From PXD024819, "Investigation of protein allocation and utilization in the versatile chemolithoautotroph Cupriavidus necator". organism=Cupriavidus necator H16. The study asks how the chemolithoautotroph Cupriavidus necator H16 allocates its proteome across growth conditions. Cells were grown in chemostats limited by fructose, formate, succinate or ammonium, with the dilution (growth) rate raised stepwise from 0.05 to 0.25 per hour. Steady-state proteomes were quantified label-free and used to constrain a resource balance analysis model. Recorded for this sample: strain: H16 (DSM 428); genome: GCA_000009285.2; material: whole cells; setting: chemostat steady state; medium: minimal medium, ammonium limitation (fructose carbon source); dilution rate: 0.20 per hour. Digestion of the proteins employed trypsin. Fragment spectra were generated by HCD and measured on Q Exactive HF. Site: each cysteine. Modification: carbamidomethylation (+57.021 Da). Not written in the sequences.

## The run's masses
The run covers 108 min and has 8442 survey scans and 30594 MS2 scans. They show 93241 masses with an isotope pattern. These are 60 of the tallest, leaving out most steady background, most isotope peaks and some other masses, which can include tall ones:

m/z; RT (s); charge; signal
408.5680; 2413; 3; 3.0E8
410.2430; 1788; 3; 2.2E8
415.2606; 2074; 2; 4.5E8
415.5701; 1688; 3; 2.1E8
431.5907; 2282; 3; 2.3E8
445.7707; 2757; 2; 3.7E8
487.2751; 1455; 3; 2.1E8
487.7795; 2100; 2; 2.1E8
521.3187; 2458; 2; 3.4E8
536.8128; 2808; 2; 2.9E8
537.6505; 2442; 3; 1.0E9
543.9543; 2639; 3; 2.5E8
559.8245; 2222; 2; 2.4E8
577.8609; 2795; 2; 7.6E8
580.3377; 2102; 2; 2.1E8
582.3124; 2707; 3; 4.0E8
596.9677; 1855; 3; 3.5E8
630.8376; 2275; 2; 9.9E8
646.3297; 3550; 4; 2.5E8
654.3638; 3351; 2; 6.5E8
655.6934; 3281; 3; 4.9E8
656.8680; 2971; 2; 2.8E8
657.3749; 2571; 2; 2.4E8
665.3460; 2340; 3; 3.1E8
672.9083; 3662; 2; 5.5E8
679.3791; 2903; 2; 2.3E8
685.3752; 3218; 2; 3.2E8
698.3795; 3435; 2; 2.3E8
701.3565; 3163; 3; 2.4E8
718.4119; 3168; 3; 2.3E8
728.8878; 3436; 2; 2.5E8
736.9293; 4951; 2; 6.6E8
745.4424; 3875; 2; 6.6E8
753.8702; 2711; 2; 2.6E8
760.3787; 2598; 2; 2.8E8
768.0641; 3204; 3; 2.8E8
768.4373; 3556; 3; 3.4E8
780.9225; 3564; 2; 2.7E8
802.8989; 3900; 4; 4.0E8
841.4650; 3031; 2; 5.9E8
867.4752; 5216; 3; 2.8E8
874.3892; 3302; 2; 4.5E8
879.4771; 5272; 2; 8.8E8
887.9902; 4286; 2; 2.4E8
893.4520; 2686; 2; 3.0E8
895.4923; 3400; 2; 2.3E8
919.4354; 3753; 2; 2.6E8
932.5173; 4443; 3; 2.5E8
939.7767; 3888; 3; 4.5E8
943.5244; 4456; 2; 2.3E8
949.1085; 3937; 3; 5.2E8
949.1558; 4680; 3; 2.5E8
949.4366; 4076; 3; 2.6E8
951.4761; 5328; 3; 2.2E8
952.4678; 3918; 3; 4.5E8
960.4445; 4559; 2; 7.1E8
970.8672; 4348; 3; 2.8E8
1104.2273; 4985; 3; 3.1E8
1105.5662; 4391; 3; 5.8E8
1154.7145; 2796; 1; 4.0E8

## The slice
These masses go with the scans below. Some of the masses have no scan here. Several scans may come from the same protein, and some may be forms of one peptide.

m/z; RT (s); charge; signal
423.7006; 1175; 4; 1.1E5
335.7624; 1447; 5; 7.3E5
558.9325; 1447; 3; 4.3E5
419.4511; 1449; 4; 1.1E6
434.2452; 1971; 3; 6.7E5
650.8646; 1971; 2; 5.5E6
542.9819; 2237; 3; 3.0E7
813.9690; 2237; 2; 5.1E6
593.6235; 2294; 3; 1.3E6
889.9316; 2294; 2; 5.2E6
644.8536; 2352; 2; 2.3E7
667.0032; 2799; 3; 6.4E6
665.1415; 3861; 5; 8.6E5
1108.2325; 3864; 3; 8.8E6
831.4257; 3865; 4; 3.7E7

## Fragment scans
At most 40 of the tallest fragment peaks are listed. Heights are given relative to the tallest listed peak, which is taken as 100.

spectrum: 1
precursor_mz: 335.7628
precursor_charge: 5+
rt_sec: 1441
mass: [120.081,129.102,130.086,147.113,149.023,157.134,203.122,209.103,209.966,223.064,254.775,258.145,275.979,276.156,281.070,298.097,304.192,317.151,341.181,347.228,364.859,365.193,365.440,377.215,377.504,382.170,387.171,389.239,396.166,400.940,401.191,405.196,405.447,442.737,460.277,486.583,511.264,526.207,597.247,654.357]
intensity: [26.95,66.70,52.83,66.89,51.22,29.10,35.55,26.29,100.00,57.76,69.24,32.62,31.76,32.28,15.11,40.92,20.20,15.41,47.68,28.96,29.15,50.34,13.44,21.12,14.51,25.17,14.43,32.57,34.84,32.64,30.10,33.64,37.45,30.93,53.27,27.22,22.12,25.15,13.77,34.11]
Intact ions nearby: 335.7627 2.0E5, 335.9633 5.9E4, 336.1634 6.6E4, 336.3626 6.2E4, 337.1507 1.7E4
Candidates, best first:
1. GCHLDAHMVGHALEK (secure, 99%)
Fragment assignments:
- y1+, 147.113
- y2+, 276.156
- y3+, 389.239
- y4+, 460.277
- y6+, 654.357
- y7++, 377.215
- y8++, 442.737
- y9++, 511.264
- y9+++, 341.181
- y10+++, 364.859
- y13+++, 486.583
- b7++, 396.166
- y1-H2O+, 129.102
- y1-NH3+, 130.086
- y2-H2O+, 258.145
- VGHA internal, 365.193
- CHLD internal, 526.207

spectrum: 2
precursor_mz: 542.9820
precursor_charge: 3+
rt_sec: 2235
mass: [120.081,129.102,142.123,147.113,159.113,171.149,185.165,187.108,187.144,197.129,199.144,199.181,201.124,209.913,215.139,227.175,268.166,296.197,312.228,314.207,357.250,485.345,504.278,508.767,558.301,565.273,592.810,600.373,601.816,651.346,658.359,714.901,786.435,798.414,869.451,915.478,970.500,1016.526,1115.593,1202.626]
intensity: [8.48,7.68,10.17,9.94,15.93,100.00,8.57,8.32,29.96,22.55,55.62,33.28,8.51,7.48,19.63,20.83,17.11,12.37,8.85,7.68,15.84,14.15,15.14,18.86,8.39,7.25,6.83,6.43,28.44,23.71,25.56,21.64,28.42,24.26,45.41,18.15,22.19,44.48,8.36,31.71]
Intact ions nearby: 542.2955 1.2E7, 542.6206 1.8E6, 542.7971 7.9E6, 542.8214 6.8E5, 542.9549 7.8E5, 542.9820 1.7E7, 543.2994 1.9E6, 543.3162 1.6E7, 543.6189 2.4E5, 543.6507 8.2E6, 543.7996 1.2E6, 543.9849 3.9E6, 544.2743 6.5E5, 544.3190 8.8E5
Candidates, best first:
1. VVILSVTEGEDKPLK (secure, 99%)
Fragment assignments:
- y1+, 147.113
- y3+, 357.250
- y4+, 485.345
- y5+, 600.373
- y7+, 786.435
- y8+, 915.478
- y9+, 1016.526
- y9++, 508.767
- y10+, 1115.593
- y10++, 558.301
- y11+, 1202.626
- y11++, 601.816
- y12++, 658.359
- y13++, 714.901
- b2+, 199.144
- b3+, 312.228
- y1-H2O+, 129.102
- y11-H2O++, 592.810
- a2+, 171.149
- SV-CO internal, 159.113
- SV internal, 187.108
- IL-CO internal, 199.181
- LS internal, 201.124
- IL internal, 227.175
- ILS-H2O internal, 296.197
- ILS internal, 314.207
Likely co-fragmented peptide: ITAFFTQQK, charge 2, m/z 542.30; its peaks: b2+ 215.139, y4+ 504.278, y5+ 651.346, y6+ 798.414, y7+ 869.451, y8+ 970.500

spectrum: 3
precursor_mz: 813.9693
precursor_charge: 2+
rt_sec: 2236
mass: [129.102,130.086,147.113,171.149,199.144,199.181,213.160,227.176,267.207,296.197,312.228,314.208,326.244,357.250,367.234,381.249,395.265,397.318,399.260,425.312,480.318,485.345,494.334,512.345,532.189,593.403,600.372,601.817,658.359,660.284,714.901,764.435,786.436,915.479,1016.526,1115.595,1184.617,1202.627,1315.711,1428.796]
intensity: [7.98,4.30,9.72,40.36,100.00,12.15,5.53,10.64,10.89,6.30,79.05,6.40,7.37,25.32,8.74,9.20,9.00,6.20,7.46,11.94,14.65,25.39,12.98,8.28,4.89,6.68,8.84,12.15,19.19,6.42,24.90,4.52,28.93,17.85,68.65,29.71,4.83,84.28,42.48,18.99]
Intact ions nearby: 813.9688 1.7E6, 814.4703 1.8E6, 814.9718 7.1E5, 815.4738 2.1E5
Same neutral mass as scan 2, in a different charge state and at about the same time. The peaks in common include that scan's y7+, y8+, y9+, y10+, y11+, y11++, y12++ and y13++.
Candidates, best first:
1. VVILSVTEGEDKPLK (secure, 99%)
Fragment assignments:
- y1+, 147.113
- y3+, 357.250
- y4+, 485.345
- y5+, 600.372
- y7+, 786.436
- y8+, 915.479
- y9+, 1016.526
- y10+, 1115.595
- y11+, 1202.627
- y11++, 601.817
- y12+, 1315.711
- y12++, 658.359
- y13+, 1428.796
- y13++, 714.901
- y14++, 764.435
- b2+, 199.144
- b3+, 312.228
- b4+, 425.312
- b5+, 512.345
- y1-H2O+, 129.102
- y1-NH3+, 130.086
- y11-H2O+, 1184.617
- b5-H2O+, 494.334
- b6-H2O+, 593.403
- a2+, 171.149
- a4+, 397.318
- IL-CO internal, 199.181
- VI internal, 213.160
- IL internal, 227.176
- ILS-H2O internal, 296.197
- ILS internal, 314.208
- VIL internal, 326.244

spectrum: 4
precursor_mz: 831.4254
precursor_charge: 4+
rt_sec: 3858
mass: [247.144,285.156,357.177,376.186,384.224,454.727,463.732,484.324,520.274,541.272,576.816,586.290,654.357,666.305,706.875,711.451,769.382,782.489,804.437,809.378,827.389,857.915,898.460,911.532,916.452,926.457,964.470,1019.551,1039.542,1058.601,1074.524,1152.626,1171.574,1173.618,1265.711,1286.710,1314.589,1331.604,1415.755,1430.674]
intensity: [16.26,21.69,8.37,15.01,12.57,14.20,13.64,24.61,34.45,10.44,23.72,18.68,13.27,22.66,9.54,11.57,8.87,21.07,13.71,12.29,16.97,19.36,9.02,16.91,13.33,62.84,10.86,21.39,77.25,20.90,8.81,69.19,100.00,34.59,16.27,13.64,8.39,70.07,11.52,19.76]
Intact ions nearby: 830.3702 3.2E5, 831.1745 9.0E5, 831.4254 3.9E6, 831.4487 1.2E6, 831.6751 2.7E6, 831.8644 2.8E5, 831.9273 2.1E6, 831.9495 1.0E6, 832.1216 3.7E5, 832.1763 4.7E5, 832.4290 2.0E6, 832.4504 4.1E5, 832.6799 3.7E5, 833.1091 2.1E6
Candidates, best first:
1. LRPEDESVLLIENVGNLVCPSAFDLGEAHK as its M+1 isotope (secure, 99%)
Fragment assignments:
- y5+, 541.272
- y6+, 654.357
- y7+, 769.382
- y8+, 916.452
- y10+, 1074.524
- y11+, 1171.574
- y11++, 586.290
- y12+, 1331.604
- y12++, 666.305
- y13+, 1430.674
- y16++, 857.915
- y18++, 964.470
- b7+, 827.389
- b8+, 926.457
- b8++, 463.732
- b9+, 1039.542
- b9++, 520.274
- b10+, 1152.626
- b10++, 576.816
- b11+, 1265.711
- b14++, 804.437
- y7-H2O++, 376.186
- y12-NH3+, 1314.589
- b7-H2O+, 809.378
- b8-H2O++, 454.727
- a8+, 898.460
- GNL internal, 285.156
- IEN internal, 357.177
- VGNL internal, 384.224

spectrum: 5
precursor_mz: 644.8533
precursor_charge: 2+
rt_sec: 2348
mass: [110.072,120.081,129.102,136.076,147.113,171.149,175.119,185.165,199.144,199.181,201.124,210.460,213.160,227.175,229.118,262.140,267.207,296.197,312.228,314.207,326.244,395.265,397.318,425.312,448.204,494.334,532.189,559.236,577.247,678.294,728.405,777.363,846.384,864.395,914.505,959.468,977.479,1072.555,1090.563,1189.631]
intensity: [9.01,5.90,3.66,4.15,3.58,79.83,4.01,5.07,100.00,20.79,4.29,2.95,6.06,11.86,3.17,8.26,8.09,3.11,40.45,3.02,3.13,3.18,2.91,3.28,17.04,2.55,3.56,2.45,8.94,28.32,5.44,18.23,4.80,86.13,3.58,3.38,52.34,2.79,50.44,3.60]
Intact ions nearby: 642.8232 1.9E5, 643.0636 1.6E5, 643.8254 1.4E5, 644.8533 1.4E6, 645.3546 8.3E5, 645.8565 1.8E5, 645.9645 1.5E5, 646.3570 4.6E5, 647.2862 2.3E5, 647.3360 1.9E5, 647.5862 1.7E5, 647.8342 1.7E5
Against scan 3, this peptide measures about 338.23 Da lighter. Recurring here: scan 3's b2+, b3+, b4+ and y1+. Shifted by that mass: scan 3's y5+ to 262.140 (y2+ here), y7+ to 448.204 (y4+ here), y8+ to 577.247 (y5+ here), y9+ to 678.294 (y6+ here), y10+ to 777.363 (y7+ here).
Candidates, best first:
1. VVILSVTEGEDK (secure, 99%)
Fragment assignments:
- y1+, 147.113
- y2+, 262.140
- y4+, 448.204
- y5+, 577.247
- y6+, 678.294
- y7+, 777.363
- y8+, 864.395
- y9+, 977.479
- y10+, 1090.563
- y11+, 1189.631
- b2+, 199.144
- b3+, 312.228
- b4+, 425.312
- y1-H2O+, 129.102
- y5-H2O+, 559.236
- y8-H2O+, 846.384
- y9-H2O+, 959.468
- y10-H2O+, 1072.555
- b5-H2O+, 494.334
- a2+, 171.149
- a4+, 397.318
- VI-CO internal, 185.165
- IL-CO internal, 199.181
- LS internal, 201.124
- VI internal, 213.160
- IL internal, 227.175
- ILS-H2O internal, 296.197
- ILS internal, 314.207
- VIL internal, 326.244

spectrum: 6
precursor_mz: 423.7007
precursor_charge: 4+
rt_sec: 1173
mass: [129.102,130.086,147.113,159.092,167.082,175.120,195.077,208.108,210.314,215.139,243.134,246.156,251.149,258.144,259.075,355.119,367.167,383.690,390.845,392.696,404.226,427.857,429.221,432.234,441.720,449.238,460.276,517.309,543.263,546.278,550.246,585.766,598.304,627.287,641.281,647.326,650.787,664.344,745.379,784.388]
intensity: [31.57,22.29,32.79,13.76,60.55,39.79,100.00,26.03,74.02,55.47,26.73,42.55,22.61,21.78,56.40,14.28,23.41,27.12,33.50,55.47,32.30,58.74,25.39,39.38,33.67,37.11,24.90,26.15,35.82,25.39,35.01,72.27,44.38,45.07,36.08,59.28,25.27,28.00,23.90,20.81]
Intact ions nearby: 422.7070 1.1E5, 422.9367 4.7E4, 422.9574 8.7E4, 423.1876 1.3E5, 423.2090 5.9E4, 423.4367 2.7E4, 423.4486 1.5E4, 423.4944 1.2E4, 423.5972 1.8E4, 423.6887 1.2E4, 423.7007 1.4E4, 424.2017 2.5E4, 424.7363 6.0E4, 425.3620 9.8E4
Candidates, best first:
1. GCHLDAHM[Oxidation]VGHALEK as its M+1 isotope (uncertain, 60%)
2. anything else (uncertain, 40%)
Fragment assignments:
- y1+, 147.113
- y4+, 460.276
- b3+, 355.119
- y1-H2O+, 129.102
- y1-NH3+, 130.086
- y2-H2O+, 258.144
- y8-H2O++, 441.720
- y10-NH3++, 546.278

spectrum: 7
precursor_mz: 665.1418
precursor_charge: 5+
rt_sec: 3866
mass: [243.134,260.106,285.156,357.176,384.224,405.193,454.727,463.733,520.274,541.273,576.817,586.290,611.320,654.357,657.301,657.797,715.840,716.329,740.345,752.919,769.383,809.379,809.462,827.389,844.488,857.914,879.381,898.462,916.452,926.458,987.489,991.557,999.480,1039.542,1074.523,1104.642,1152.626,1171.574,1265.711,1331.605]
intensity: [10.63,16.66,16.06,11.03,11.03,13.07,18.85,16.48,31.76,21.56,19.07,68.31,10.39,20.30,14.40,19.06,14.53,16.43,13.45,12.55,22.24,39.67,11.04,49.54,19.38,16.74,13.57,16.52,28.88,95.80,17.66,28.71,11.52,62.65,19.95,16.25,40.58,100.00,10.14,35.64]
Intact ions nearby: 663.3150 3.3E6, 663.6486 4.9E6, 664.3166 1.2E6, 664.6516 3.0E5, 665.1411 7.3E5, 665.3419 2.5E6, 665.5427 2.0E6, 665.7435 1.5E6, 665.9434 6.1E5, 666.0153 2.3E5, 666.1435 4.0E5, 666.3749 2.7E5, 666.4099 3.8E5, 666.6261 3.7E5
Candidates, best first:
1. LRPEDESVLLIENVGNLVCPSAFDLGEAHK (secure, 99%)
Fragment assignments:
- y5+, 541.273
- y6+, 654.357
- y7+, 769.383
- y8+, 916.452
- y9+, 987.489
- y10+, 1074.523
- y11+, 1171.574
- y11++, 586.290
- y12+, 1331.605
- y13++, 715.840
- y16++, 857.914
- b5+, 611.320
- b7+, 827.389
- b8+, 926.458
- b8++, 463.733
- b9+, 1039.542
- b9++, 520.274
- b10+, 1152.626
- b10++, 576.817
- b11+, 1265.711
- y12-H2O++, 657.301
- y12-NH3++, 657.797
- b7-H2O+, 809.379
- b7-H2O++, 405.193
- b8-H2O++, 454.727
- a8+, 898.462
- IE internal, 243.134
- VC internal, 260.106
- GNL internal, 285.156
- IEN internal, 357.176
- VGNL internal, 384.224

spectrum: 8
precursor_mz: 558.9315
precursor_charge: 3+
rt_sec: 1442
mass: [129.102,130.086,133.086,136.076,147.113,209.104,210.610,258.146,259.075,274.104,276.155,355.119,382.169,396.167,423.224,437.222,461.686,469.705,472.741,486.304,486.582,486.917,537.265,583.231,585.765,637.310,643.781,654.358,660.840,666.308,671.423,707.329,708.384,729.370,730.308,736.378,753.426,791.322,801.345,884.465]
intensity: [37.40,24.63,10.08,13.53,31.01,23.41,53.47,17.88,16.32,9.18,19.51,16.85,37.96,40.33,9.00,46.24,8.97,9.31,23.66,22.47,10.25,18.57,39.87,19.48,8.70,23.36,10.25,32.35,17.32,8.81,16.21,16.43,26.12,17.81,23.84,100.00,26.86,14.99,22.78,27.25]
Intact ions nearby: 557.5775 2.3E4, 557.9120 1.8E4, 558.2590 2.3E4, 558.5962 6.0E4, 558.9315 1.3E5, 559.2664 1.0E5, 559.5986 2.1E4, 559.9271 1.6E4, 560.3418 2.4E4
The same neutral mass as scan 1, at another charge and at about the same time. The peaks in common include scan 1's b7++, y1+, y2+, y6+ and y13+++.
Candidates, best first:
1. GCHLDAHMVGHALEK (secure, 99%)
Fragment assignments:
- y1+, 147.113
- y2+, 276.155
- y6+, 654.358
- y7+, 753.426
- y8+, 884.465
- y12++, 660.840
- y13++, 729.370
- y13+++, 486.582
- b3+, 355.119
- b5+, 583.231
- b7+, 791.322
- b7++, 396.167
- b8++, 461.686
- b12++, 643.781
- y1-H2O+, 129.102
- y1-NH3+, 130.086
- y2-H2O+, 258.146

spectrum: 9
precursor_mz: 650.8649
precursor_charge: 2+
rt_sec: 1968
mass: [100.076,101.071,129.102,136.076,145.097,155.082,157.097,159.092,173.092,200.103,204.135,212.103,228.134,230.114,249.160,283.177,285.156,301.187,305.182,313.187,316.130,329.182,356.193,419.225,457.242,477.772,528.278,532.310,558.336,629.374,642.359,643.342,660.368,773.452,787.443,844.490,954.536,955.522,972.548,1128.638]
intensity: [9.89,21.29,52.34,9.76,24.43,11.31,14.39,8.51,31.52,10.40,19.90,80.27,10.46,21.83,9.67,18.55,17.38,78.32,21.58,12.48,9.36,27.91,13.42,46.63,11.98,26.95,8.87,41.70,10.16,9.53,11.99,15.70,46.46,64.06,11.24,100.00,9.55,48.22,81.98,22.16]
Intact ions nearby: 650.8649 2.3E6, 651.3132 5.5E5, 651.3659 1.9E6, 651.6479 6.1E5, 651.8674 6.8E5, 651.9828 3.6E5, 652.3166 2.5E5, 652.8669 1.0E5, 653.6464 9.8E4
Candidates, best first:
1. ATGVQALQINTGK (secure, 99%)
Fragment assignments:
- y2+, 204.135
- y3+, 305.182
- y4+, 419.225
- y5+, 532.310
- y6+, 660.368
- y7+, 773.452
- y8+, 844.490
- y9+, 972.548
- y11+, 1128.638
- b2+, 173.092
- b3+, 230.114
- b4+, 329.182
- b5+, 457.242
- b6+, 528.278
- y1-H2O+, 129.102
- y6-NH3+, 643.342
- y9-H2O+, 954.536
- y9-NH3+, 955.522
- y9-H2O++, 477.772
- b2-H2O+, 155.082
- b3-H2O+, 212.103
- a2+, 145.097
- a4+, 301.187
- GV internal, 157.097
- QA internal, 200.103
- VQ internal, 228.134
- GVQ internal, 285.156
- QAL internal, 313.187
- QIN internal, 356.193
- Q immonium, 101.071

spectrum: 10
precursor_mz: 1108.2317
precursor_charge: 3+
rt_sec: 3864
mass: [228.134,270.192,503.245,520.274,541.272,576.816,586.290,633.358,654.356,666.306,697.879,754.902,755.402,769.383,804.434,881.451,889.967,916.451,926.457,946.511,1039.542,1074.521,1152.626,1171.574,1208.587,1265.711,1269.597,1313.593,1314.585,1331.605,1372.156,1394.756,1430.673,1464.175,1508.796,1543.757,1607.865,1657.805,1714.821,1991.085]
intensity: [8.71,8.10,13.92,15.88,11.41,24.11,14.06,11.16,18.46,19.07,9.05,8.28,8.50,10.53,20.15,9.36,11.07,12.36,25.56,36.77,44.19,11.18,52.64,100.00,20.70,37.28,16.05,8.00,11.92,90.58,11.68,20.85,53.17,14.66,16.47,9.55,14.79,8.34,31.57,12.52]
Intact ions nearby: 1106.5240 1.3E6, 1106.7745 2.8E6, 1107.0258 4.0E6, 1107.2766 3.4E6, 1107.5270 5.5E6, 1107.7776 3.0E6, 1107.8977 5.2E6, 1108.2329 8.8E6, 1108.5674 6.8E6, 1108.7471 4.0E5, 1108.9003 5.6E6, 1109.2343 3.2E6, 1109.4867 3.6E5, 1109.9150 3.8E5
Candidates, best first:
1. LRPEDESVLLIENVGNLVCPSAFDLGEAHK as its M+1 isotope (secure, 99%)
Fragment assignments:
- y5+, 541.272
- y6+, 654.356
- y7+, 769.383
- y8+, 916.451
- y10+, 1074.521
- y11+, 1171.574
- y11++, 586.290
- y12+, 1331.605
- y12++, 666.306
- y13+, 1430.673
- y14+, 1543.757
- y15+, 1657.805
- y16+, 1714.821
- b2+, 270.192
- b8+, 926.457
- b9+, 1039.542
- b9++, 520.274
- b10+, 1152.626
- b10++, 576.816
- b11+, 1265.711
- b11++, 633.358
- b12+, 1394.756
- b12++, 697.879
- b13+, 1508.796
- b13++, 754.902
- b14+, 1607.865
- b14++, 804.434
- b16++, 889.967
- b17++, 946.511
- b18+, 1991.085
- y12-H2O+, 1313.593
- y12-NH3+, 1314.585
- b16-NH3++, 881.451
- NL internal, 228.134
- b13++ 13C, 755.402

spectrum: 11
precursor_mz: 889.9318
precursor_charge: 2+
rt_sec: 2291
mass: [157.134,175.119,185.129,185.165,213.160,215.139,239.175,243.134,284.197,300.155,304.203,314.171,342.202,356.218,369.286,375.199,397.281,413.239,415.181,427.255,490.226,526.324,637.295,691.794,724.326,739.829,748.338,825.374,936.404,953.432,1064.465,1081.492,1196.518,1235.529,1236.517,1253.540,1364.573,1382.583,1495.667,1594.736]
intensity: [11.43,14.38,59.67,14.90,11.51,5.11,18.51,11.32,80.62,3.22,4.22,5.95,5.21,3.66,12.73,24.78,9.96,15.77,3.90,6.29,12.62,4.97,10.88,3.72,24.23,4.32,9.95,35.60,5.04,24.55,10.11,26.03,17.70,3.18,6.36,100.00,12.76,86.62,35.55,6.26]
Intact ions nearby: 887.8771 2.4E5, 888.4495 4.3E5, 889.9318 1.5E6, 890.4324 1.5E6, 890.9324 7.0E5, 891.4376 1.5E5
Candidates, best first:
1. LAVIEGDQQTSFDAER (secure, 99%)
Fragment assignments:
- y1+, 175.119
- y3+, 375.199
- y4+, 490.226
- y5+, 637.295
- y6+, 724.326
- y7+, 825.374
- y8+, 953.432
- y9+, 1081.492
- y10+, 1196.518
- y11+, 1253.540
- y12+, 1382.583
- y12++, 691.794
- y13+, 1495.667
- y13++, 748.338
- y14+, 1594.736
- b2+, 185.129
- b3+, 284.197
- b4+, 397.281
- b5+, 526.324
- y8-NH3+, 936.404
- y9-NH3+, 1064.465
- y11-H2O+, 1235.529
- y11-NH3+, 1236.517
- y12-H2O+, 1364.573
- y13-NH3++, 739.829
- a2+, 157.134
- a4+, 369.286
- VI-CO internal, 185.165
- VI internal, 213.160
- IE-CO internal, 215.139
- IE internal, 243.134
- IEG internal, 300.155
- VIE internal, 342.202
- AVIE internal, 413.239
- IEGD internal, 415.181

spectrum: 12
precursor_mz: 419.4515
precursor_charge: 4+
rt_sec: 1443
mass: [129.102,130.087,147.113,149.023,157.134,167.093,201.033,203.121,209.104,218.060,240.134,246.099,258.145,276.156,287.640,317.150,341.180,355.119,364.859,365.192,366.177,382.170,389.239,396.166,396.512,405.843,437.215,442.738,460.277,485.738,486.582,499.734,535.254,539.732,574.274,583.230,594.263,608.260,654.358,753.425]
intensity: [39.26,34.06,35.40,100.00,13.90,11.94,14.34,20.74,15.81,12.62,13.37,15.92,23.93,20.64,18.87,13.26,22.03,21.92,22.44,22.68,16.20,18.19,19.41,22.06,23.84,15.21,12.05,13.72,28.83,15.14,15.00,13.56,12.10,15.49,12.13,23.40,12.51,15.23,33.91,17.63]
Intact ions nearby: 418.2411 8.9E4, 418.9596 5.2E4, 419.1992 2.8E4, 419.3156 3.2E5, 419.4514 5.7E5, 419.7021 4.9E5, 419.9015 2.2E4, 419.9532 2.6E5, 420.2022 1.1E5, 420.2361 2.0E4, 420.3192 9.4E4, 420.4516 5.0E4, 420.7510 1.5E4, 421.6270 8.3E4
The same neutral mass as scan 1, at another charge and at about the same time. Recurring here: that scan's y2+, y3+, y4+, y6+, y8++, y9+++, y10+++ and y13+++.
Candidates, best first:
1. GCHLDAHMVGHALEK (secure, 99%)
Fragment assignments:
- y1+, 147.113
- y2+, 276.156
- y3+, 389.239
- y4+, 460.277
- y6+, 654.358
- y7+, 753.425
- y8++, 442.738
- y9+++, 341.180
- y10+++, 364.859
- y13+++, 486.582
- b2+, 218.060
- b3+, 355.119
- b5+, 583.230
- b7++, 396.166
- b10++, 539.732
- b11++, 608.260
- b11+++, 405.843
- y1-H2O+, 129.102
- y1-NH3+, 130.087
- y2-H2O+, 258.145
- AH internal, 209.104
- VGHA internal, 365.192
- HLD internal, 366.177
- HLDA internal, 437.215

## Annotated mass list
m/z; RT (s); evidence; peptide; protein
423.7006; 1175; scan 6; GCHLDAHM[Oxidation]VGHALEK as its M+1 isotope (uncertain); hypB2, if the peptide is right
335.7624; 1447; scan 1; GCHLDAHMVGHALEK; hypB2
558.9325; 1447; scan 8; GCHLDAHMVGHALEK; hypB2
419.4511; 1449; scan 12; GCHLDAHMVGHALEK; hypB2
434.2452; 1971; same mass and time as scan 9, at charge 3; ATGVQALQINTGK; hypB2
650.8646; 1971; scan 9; ATGVQALQINTGK; hypB2
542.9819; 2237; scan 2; VVILSVTEGEDKPLK; hypB2
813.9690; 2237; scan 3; VVILSVTEGEDKPLK; hypB2
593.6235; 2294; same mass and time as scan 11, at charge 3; LAVIEGDQQTSFDAER; hypB2
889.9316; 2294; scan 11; LAVIEGDQQTSFDAER; hypB2
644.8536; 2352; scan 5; VVILSVTEGEDK; hypB2
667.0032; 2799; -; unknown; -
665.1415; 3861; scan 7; LRPEDESVLLIENVGNLVCPSAFDLGEAHK; hypB2
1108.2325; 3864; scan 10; LRPEDESVLLIENVGNLVCPSAFDLGEAHK as its M+1 isotope; hypB2
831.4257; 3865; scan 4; LRPEDESVLLIENVGNLVCPSAFDLGEAHK as its M+1 isotope; hypB2

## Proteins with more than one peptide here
- Scans 1, 2, 3, 4, 5, 7, 8, 9, 10, 11 and 12: 6 peptides of Hydrogenase maturation factor HypB (hypB2, Q7WXM8). These scans cover residues 136-151 and 154-226 of its 320 residues. Scan 6 may belong here too.